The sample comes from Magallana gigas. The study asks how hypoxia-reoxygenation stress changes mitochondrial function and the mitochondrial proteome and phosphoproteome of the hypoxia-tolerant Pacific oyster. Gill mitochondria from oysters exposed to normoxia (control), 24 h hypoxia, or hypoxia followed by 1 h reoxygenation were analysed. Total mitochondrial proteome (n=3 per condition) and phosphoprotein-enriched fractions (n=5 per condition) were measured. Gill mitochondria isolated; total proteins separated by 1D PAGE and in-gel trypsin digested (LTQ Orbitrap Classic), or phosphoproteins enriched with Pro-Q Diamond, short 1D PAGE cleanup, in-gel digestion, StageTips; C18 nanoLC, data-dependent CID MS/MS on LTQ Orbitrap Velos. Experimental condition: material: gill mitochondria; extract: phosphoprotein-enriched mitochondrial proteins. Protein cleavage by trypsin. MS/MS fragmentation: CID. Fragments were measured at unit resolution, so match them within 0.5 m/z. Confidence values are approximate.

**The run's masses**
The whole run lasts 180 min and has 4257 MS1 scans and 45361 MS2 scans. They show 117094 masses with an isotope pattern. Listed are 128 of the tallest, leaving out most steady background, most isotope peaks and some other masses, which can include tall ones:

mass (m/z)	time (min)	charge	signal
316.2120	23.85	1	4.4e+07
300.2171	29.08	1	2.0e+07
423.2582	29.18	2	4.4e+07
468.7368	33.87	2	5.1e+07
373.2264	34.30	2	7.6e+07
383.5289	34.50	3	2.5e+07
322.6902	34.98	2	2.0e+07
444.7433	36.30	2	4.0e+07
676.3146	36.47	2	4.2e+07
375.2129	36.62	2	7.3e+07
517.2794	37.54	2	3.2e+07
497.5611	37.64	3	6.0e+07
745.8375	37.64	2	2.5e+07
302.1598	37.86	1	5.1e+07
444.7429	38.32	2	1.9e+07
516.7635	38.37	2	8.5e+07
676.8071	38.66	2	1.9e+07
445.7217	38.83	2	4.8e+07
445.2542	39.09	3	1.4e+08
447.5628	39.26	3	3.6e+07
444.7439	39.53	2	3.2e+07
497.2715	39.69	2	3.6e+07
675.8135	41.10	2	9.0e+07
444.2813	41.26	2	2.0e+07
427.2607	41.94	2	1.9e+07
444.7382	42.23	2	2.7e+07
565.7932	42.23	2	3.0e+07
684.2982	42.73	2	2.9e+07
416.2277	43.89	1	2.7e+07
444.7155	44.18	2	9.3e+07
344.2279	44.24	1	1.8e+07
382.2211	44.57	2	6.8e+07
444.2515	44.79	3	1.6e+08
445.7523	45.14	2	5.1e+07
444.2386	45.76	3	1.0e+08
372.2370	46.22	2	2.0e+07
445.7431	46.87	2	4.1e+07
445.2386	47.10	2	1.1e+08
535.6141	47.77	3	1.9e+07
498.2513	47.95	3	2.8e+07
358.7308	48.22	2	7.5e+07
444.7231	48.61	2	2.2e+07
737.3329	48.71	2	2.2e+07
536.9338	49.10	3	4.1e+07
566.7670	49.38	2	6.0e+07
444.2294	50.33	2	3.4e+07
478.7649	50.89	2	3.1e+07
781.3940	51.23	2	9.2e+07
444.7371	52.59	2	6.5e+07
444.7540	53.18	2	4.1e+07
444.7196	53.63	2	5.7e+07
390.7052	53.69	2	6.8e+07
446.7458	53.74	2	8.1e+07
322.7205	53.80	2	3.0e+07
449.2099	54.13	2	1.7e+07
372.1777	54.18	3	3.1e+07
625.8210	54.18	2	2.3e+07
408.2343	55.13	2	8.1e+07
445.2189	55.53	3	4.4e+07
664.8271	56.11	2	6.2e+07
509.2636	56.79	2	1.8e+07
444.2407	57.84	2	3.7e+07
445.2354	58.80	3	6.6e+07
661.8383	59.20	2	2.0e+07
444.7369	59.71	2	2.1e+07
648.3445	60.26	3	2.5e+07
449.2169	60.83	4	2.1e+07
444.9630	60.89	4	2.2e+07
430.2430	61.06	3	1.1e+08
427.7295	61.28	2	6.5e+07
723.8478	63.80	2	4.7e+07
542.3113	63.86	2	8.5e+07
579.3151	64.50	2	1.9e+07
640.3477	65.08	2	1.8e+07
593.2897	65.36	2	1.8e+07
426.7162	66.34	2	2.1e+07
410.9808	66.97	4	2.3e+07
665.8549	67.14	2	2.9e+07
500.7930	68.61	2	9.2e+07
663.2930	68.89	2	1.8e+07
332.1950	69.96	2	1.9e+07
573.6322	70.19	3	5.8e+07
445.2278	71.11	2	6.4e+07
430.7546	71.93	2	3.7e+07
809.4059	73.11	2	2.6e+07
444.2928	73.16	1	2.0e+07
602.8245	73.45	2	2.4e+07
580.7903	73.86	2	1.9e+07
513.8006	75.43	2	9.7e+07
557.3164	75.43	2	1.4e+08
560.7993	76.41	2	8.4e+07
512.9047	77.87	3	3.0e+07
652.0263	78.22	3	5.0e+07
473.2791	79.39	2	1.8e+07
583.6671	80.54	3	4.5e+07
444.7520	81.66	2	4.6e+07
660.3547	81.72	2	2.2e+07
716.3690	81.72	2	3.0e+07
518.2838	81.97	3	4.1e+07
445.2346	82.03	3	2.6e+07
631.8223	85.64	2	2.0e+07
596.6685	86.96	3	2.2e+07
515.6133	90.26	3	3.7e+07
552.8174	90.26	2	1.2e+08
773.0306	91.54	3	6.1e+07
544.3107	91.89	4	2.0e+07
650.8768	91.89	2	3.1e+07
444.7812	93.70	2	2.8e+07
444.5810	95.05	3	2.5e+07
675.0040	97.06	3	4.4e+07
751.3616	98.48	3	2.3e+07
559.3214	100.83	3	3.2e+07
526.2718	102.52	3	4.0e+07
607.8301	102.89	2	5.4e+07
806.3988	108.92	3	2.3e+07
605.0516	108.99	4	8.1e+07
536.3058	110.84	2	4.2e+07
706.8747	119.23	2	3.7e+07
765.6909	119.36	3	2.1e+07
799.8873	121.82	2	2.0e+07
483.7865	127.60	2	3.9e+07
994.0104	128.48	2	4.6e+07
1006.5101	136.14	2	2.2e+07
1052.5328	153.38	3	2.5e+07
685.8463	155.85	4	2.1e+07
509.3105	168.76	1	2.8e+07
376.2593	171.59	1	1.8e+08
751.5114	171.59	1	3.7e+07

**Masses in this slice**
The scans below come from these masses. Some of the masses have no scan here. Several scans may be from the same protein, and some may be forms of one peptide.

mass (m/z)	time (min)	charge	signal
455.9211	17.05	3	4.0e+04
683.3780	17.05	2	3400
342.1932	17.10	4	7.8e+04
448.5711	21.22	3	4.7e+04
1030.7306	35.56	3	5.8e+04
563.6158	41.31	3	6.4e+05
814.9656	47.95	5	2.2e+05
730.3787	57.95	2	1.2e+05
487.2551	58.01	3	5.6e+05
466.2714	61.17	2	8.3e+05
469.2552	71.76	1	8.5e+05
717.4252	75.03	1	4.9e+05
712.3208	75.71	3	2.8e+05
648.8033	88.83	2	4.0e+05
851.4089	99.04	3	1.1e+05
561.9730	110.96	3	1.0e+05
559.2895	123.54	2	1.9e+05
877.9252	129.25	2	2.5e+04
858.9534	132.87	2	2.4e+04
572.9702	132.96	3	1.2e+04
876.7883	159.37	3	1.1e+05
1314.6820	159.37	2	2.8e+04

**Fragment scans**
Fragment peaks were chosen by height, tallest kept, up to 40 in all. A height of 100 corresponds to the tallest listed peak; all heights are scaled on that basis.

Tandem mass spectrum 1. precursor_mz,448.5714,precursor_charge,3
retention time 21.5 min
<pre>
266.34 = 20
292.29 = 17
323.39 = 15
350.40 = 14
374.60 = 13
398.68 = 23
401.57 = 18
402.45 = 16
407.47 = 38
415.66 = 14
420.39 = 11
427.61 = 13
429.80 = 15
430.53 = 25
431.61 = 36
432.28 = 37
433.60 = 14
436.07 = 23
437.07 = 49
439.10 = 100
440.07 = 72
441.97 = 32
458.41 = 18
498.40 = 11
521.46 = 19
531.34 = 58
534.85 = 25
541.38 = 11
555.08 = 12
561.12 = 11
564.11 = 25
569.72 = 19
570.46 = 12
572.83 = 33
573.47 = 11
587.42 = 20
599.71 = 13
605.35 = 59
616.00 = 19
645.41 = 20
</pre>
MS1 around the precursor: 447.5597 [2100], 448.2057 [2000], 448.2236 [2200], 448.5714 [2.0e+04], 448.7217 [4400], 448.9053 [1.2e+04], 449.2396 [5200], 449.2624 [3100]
Leading candidate: AKPIMSANPSEAK, very strong
Fragment matches: y6^2+ = 323.39; b8^2+ = 407.47; y5 = 531.34; b5 = 541.38; y11^2+ = 572.83; y6 = 645.41

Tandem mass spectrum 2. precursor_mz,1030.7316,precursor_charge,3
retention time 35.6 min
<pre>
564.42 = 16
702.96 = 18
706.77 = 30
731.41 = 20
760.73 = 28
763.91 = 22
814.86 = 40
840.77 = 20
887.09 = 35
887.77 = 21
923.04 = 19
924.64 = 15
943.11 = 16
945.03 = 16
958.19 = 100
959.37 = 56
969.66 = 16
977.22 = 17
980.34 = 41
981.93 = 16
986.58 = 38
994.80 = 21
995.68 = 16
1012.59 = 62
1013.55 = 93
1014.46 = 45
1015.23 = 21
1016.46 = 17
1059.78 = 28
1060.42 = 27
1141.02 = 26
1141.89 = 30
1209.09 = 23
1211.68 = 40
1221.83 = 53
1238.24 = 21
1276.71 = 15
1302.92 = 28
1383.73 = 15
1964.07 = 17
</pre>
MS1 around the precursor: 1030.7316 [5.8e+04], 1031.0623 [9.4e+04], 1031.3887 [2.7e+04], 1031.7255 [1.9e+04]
Leading candidate: unidentified

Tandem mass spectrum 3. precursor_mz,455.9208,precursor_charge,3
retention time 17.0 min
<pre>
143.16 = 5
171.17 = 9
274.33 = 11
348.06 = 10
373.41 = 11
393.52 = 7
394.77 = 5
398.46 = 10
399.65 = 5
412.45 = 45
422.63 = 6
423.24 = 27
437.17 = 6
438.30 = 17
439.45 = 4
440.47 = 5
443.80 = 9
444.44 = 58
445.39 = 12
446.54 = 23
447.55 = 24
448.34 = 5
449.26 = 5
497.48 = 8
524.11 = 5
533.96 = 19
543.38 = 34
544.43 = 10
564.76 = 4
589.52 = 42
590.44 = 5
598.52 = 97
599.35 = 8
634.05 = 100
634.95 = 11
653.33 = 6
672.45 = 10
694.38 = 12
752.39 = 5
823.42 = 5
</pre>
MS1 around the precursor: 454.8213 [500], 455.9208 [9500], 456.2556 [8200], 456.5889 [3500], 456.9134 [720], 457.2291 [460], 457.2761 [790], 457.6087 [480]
Leading candidate: VAEKEHEVAVVR, very strong
Fragment matches: a2 = 143.16; b2 = 171.17; y2 = 274.33; b6^2+ = 348.06; y3 = 373.41; b7^2+ = 412.45; y11^3+ = 423.24; y4 = 444.44; y4 13C = 445.39; b9^2+ = 497.48; y9^2+ = 533.96; y5 = 543.38; y5 13C = 544.43; y10-H2O^2+ = 589.52; y10^2+ = 598.52; y11^2+ = 634.05; y6 = 672.45; b6 = 694.38; b7 = 823.42

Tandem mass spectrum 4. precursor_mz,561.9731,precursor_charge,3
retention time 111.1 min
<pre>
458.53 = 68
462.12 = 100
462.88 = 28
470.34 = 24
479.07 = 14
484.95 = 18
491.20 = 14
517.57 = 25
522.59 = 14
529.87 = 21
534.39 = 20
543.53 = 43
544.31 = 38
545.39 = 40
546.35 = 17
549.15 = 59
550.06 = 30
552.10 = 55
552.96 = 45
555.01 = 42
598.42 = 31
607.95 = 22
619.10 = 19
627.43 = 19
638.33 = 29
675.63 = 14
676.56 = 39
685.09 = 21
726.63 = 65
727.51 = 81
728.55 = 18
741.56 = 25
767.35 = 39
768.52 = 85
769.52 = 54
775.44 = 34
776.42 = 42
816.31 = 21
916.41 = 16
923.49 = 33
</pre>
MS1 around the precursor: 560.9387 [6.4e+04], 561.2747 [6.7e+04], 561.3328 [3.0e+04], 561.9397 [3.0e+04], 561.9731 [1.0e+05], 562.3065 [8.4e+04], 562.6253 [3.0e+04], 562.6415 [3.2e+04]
Leading candidate: DSIREWEGLQPLIK, strong
Fragment matches: b7^2+ = 458.53; y4 = 470.34; y5 = 598.42; b10^2+ = 607.95; y11^2+ = 685.09; y12^2+ = 741.56; y7 = 768.52; b7 = 916.41

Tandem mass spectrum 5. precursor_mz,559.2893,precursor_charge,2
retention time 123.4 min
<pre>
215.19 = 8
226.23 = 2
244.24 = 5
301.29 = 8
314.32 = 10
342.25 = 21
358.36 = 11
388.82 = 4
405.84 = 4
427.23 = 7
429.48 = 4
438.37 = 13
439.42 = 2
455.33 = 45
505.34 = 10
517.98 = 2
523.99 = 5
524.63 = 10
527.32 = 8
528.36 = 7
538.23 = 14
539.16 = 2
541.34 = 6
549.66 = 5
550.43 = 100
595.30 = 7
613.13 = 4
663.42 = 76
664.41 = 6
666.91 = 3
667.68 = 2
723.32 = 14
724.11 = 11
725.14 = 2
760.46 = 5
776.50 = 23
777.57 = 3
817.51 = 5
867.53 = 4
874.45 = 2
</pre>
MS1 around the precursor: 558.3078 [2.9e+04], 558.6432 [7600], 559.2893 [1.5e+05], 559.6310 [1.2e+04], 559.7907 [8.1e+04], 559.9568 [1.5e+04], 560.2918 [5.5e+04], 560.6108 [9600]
Leading candidate: unassigned

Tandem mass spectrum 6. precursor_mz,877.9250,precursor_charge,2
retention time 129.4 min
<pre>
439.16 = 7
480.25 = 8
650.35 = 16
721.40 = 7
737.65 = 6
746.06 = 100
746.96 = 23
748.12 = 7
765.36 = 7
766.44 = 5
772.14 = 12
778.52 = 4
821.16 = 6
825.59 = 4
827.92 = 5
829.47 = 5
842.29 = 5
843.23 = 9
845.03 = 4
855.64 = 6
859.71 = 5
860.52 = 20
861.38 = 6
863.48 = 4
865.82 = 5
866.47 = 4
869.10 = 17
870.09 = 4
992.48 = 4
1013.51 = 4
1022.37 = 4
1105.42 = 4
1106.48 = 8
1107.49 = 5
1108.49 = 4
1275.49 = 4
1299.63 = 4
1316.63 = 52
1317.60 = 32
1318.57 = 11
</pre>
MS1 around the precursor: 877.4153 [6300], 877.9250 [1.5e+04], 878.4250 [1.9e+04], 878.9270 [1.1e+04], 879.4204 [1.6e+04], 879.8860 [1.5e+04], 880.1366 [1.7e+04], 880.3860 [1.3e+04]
Leading candidate: TYC(pam)PLNNLDGLFEGK, moderate
Fragment matches: b3 = 439.16; y4 = 480.25; y6 = 650.35; y13^2+ = 746.06; y7 = 765.36; y7 13C = 766.44; y8-H2O = 860.52; prec-H2O^2+ = 869.10; y9 = 992.48; b9 = 1105.42; y10 = 1106.48; y10 13C = 1107.49; b11 = 1275.49; y12-NH3 = 1299.63; y12 = 1316.63; y12 13C = 1317.60

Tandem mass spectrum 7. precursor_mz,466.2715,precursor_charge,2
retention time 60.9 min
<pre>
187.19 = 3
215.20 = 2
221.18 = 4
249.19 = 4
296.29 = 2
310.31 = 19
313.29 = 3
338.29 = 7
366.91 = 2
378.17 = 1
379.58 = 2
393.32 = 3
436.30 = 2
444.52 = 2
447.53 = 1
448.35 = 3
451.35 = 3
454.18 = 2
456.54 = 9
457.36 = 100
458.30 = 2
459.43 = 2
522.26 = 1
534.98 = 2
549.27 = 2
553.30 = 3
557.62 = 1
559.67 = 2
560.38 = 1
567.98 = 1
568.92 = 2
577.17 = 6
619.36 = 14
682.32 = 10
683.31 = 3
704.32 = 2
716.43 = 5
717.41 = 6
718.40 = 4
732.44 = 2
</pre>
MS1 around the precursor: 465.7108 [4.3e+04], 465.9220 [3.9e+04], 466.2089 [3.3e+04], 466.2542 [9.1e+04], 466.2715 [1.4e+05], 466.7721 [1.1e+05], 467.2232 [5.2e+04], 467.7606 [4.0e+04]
Leading candidate: QALPALYR, very strong
Fragment matches: y5^2+ = 310.31; b3 = 313.29; y2 = 338.29; y6^2+ = 366.91; b4-NH3 = 393.32; y3 = 451.35; prec-H2O^2+ = 457.36; y5 = 619.36; y6 = 732.44

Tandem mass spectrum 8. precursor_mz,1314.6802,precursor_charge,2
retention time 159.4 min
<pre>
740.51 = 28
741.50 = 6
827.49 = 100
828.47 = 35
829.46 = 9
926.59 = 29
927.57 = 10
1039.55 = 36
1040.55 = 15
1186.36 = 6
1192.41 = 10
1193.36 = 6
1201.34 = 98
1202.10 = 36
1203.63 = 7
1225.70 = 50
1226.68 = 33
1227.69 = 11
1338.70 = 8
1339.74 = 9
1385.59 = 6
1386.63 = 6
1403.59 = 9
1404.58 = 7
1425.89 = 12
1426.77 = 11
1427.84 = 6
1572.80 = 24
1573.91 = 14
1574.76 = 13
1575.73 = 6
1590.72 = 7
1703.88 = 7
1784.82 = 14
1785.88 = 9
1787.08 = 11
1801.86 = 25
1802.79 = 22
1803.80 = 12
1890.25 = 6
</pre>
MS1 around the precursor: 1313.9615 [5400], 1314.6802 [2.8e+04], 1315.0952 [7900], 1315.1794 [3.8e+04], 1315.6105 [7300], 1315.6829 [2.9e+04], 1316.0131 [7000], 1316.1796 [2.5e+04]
Leading candidate: NLPQDC(cam)DNVFSIWLVSPLLELR, strong
Fragment matches: y6 = 740.51; y6 13C = 741.50; y7 = 827.49; y7 13C = 828.47; y8 = 926.59; y8 13C = 927.57; y9 = 1039.55; y9 13C = 1040.55; b10-NH3 = 1186.36; y20^2+ = 1201.34; b10 = 1203.63; y10 = 1225.70; y10 13C = 1226.68; y11 = 1338.70; b12-H2O = 1385.59; b12-NH3 = 1386.63; b12 = 1403.59; b12 13C = 1404.58; y12 = 1425.89; y12 13C = 1426.77; y13 = 1572.80; y13 13C = 1573.91; b15-NH3 = 1784.82; b15 = 1801.86; b15 13C = 1802.79

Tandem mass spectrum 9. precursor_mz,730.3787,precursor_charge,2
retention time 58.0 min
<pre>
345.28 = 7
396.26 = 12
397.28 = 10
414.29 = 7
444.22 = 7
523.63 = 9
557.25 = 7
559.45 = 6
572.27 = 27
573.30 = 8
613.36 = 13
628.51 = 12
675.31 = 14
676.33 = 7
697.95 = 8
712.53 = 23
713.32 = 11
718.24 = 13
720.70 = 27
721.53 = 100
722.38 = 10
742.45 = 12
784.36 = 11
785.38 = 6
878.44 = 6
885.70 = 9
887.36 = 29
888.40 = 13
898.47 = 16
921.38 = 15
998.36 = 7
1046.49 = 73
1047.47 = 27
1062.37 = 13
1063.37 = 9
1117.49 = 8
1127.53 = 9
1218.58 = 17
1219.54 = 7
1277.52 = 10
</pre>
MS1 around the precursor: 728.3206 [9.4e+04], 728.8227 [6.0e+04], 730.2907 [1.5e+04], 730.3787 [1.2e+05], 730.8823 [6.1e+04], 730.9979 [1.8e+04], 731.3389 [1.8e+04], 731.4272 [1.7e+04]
Leading candidate: FGKNDGVEPLEVR, strong
Fragment matches: y5 = 613.36; y11^2+ = 628.51; b7 = 718.24; prec-H2O^2+ = 721.53; y6 = 742.45; y8 = 898.47; y10 = 1127.53

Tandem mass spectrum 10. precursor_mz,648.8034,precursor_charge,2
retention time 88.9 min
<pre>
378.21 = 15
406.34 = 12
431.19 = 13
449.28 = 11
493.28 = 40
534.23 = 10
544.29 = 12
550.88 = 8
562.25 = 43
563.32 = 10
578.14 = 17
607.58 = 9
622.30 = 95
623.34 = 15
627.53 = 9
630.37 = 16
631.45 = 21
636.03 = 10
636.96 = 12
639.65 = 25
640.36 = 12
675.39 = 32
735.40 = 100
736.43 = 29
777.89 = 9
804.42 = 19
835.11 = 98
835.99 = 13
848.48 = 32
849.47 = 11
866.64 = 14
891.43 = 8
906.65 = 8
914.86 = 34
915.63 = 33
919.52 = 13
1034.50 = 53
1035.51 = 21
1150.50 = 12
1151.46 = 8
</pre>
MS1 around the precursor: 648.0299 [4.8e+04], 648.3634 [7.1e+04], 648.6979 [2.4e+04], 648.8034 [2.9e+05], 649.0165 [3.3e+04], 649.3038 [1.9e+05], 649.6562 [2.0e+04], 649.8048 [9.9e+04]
Leading candidate: MMDALIESC(cam)VK, very strong
Fragment matches: b3 = 378.21; y3 = 406.34; b4-H2O = 431.19; b4 = 449.28; y4 = 493.28; a5 = 534.23; b5-H2O = 544.29; b5 = 562.25; b5 13C = 563.32; y5 = 622.30; y5 13C = 623.34; prec-H2O^2+ = 639.65; b6 = 675.39; y6 = 735.40; y6 13C = 736.43; b7 = 804.42; y7 = 848.48; y7 13C = 849.47; b8 = 891.43; y8 = 919.52; y9 = 1034.50; y9 13C = 1035.51; b10 = 1150.50; b10 13C = 1151.46

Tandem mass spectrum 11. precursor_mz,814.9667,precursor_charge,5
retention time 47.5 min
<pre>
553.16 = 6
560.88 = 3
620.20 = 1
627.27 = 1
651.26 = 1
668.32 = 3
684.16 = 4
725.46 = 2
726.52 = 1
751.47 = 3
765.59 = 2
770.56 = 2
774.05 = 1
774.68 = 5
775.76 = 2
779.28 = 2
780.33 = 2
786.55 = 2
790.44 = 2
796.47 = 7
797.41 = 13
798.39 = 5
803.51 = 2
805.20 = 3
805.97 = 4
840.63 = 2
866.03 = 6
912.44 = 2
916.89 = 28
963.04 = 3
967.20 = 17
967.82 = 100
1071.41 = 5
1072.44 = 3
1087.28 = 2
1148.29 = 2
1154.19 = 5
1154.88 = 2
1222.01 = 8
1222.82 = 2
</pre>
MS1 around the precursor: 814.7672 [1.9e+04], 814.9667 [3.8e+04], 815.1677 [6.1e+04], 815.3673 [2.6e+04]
Leading candidate: unidentified

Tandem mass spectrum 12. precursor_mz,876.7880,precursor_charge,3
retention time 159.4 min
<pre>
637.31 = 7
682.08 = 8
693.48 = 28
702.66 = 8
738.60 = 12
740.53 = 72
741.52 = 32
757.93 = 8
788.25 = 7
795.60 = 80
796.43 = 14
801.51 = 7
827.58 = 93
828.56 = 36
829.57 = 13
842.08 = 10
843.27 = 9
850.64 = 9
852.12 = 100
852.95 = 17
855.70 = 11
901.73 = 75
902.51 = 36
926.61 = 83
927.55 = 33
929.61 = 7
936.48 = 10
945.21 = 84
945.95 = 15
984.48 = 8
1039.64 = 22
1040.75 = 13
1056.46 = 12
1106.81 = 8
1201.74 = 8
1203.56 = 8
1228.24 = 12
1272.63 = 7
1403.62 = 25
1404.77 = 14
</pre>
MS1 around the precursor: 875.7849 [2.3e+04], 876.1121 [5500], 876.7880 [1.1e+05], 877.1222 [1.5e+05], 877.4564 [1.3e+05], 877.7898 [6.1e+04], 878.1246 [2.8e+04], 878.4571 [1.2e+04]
Same neutral mass as scan 8, in a different charge state and at about the same time. Recurring here: that scan's b10, b12, y6, y7, y8 and y9.
Leading candidate: NLPQDC(cam)DNVFSIWLVSPLLELR, strong
Fragment matches: b12-H2O^2+ = 693.48; b12^2+ = 702.66; y6 = 740.53; y6 13C = 741.52; b13^2+ = 795.60; y7 = 827.58; y7 13C = 828.56; b14^2+ = 852.12; b15^2+ = 901.73; y8 = 926.61; y8 13C = 927.55; b16^2+ = 945.21; b17-H2O^2+ = 984.48; y9 = 1039.64; y9 13C = 1040.75; b9 = 1056.46; b19^2+ = 1106.81; b10 = 1203.56; b11-H2O = 1272.63; b12 = 1403.62; b12 13C = 1404.77

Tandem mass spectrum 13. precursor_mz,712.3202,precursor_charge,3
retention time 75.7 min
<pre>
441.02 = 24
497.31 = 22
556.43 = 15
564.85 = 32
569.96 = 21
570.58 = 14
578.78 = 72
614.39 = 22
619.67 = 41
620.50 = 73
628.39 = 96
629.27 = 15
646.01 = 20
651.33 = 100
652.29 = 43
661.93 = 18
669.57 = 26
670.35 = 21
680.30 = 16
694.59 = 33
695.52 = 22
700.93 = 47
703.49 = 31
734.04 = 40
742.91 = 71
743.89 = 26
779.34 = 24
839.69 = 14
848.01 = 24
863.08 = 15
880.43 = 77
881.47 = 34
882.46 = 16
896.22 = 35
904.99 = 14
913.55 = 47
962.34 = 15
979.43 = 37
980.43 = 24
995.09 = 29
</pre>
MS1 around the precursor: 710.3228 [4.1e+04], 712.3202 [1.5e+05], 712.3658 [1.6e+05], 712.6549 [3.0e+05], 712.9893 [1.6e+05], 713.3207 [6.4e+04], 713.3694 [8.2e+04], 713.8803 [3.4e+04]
Leading candidate: N(deam)GHNENDNPYVTQPIMYK, moderate or NGHNENDN(deam)PYVTQPIMYK, very weak or NGHNEN(deam)DNPYVTQPIMYK, very weak or NGHN(deam)ENDNPYVTQPIMYK, very weak
Fragment matches for the leading candidate: y3 or y7^2+ = 441.02; b9^2+ = 497.31; b10^2+ = 578.78; y10^2+ = 620.50; b11^2+ = 628.39; y5 = 651.33; y5 13C = 652.29; b13^2+ = 742.91; y6 = 779.34; y7 = 880.43; y7 13C = 881.47; b8 = 896.22; y15^2+ or b16^2+ = 913.55; y8 = 979.43; y8 13C = 980.43; b17^2+ = 995.09

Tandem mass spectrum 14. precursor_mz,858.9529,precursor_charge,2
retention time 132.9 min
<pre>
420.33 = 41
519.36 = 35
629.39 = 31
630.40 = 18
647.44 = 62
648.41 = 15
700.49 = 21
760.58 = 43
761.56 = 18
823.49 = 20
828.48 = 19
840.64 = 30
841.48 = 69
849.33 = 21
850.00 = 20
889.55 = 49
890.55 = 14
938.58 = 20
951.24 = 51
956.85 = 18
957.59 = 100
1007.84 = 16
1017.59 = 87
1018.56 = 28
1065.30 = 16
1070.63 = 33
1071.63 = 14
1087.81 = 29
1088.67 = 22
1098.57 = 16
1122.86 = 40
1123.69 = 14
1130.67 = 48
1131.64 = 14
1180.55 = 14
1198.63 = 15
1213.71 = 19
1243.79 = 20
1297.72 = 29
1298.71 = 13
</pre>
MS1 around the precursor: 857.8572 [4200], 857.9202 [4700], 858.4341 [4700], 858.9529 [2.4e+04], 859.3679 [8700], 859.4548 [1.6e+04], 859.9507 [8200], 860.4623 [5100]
Leading candidate: LGGMDLLQEIQVSGTR, very strong
Fragment matches: y4 = 420.33; y5 = 519.36; y6-H2O = 629.39; y6 = 647.44; y6 13C = 648.41; b7 = 700.49; y7 = 760.58; y7 13C = 761.56; b8 = 828.48; prec-H2O^2+ = 850.00; y8 = 889.55; y8 13C = 890.55; b9 = 957.59; y9 = 1017.59; y9 13C = 1018.56; b10 = 1070.63; b10 13C = 1071.63; y10 = 1130.67; y10 13C = 1131.64; b11 = 1198.63; y11 = 1243.79; b12 = 1297.72; b12 13C = 1298.71

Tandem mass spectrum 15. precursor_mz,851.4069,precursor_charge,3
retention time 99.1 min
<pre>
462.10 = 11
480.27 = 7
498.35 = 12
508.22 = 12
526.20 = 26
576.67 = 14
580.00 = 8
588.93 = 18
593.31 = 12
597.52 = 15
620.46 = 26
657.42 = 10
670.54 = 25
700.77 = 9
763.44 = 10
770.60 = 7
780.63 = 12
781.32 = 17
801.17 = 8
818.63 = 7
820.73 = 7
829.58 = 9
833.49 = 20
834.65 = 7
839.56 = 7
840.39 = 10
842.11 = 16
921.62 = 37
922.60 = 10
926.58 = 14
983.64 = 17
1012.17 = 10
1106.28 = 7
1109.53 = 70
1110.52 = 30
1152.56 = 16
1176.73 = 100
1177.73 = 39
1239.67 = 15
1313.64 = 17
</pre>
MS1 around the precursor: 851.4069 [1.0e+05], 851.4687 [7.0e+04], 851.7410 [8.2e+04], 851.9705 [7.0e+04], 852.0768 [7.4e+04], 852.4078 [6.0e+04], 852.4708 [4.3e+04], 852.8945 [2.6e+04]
Leading candidate: NVQGMGPC(cam)EQLVSPEPEISVEPR, strong
Fragment matches: y11^2+ = 620.46; b12^2+ = 657.42; b13^2+ = 700.77; y7 = 829.58; y8 = 926.58; y17^2+ or b18^2+ = 983.64; y18^2+ = 1012.17; y20^2+ = 1106.28; y10 = 1152.56; y11 = 1239.67; b12 = 1313.64

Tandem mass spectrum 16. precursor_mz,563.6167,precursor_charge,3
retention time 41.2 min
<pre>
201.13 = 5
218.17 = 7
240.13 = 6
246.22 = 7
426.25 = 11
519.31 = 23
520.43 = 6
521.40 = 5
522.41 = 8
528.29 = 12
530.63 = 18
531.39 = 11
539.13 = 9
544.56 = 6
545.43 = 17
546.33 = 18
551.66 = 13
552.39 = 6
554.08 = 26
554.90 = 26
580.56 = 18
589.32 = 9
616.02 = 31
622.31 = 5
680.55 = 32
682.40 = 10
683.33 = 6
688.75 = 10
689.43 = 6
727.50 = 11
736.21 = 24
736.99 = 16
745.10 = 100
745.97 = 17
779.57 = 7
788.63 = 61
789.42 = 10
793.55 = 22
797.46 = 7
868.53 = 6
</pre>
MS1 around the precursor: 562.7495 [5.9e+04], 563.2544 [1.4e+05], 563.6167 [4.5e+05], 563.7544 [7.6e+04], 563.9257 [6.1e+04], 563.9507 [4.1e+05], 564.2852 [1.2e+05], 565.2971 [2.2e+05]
Leading candidate: LSEEAVKQDQDLDAK, very strong
Fragment matches: y2 = 218.17; y9^2+ = 530.63; y10^2+ = 580.56; y11^2+ = 616.02; b11^2+ = 622.31; y12^2+ = 680.55; y6 = 689.43; b13-H2O^2+ = 727.50; y13^2+ = 745.10; y14-H2O^2+ = 779.57; y14^2+ = 788.63; b8-NH3 = 868.53

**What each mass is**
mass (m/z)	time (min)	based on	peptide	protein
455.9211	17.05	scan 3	VAEKEHEVAVVR	2-oxoglutarate dehydrogenase, mitochondrial (A0A8W8HLX2)
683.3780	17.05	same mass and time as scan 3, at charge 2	VAEKEHEVAVVR	2-oxoglutarate dehydrogenase, mitochondrial (A0A8W8HLX2)
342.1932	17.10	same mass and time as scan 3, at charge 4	VAEKEHEVAVVR	2-oxoglutarate dehydrogenase, mitochondrial (A0A8W8HLX2)
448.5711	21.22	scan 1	AKPIMSANPSEAK	NADH dehydrogenase [ubiquinone] 1 alpha subcomplex subunit 6 (A0A8W8IPF4)
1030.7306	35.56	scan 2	unknown	-
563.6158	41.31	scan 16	LSEEAVKQDQDLDAK	FERM domain-containing protein 8 (K1QL55)
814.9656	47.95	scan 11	unknown	-
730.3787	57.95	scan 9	FGKNDGVEPLEVR	FERM domain-containing protein 8 (K1QL55)
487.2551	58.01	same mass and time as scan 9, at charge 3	FGKNDGVEPLEVR	FERM domain-containing protein 8 (K1QL55)
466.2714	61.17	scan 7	QALPALYR	FERM domain-containing protein 8 (K1QL55)
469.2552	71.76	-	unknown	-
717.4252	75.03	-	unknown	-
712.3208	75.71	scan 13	N(deam)GHNENDNPYVTQPIMYK (site uncertain)	2-oxoglutarate dehydrogenase, mitochondrial (A0A8W8HLX2)
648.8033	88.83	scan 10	MMDALIESC(cam)VK	FERM domain-containing protein 8 (K1QL55)
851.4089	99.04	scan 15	NVQGMGPC(cam)EQLVSPEPEISVEPR	FERM domain-containing protein 8 (K1QL55)
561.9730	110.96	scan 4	DSIREWEGLQPLIK	Armadillo repeat-containing protein 3 (K1PNC6)
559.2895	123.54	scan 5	unknown	-
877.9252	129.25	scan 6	TYC(pam)PLNNLDGLFEGK (uncertain)	2-oxoglutarate dehydrogenase, mitochondrial (A0A8W8HLX2), if the peptide is right
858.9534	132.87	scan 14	LGGMDLLQEIQVSGTR	Armadillo repeat-containing protein 3 (K1PNC6)
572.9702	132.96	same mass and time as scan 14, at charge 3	LGGMDLLQEIQVSGTR	Armadillo repeat-containing protein 3 (K1PNC6)
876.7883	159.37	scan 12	NLPQDC(cam)DNVFSIWLVSPLLELR	FERM domain-containing protein 8 (K1QL55)
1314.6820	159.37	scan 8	NLPQDC(cam)DNVFSIWLVSPLLELR	FERM domain-containing protein 8 (K1QL55)

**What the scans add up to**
- Scans 3 and 13: 2 peptides of 2-oxoglutarate dehydrogenase, mitochondrial (A0A8W8HLX2, Magallana gigas). These scans cover residues 483-500 and 890-901 of its 1287 residues. Scan 6 may belong here too.
- Scans 4 and 14: 2 peptides of Armadillo repeat-containing protein 3 (CGI_10015552, K1PNC6, Magallana gigas). These scans cover residues 401-414 and 571-586 of its 899 residues.
- Scans 7, 8, 9, 10, 12, 15 and 16: 6 peptides of FERM domain-containing protein 8 (CGI_10013978, K1QL55, Magallana gigas). These scans cover residues 66-87, 216-228, 247-254, 366-376, 623-645 and 715-729 of its 803 residues.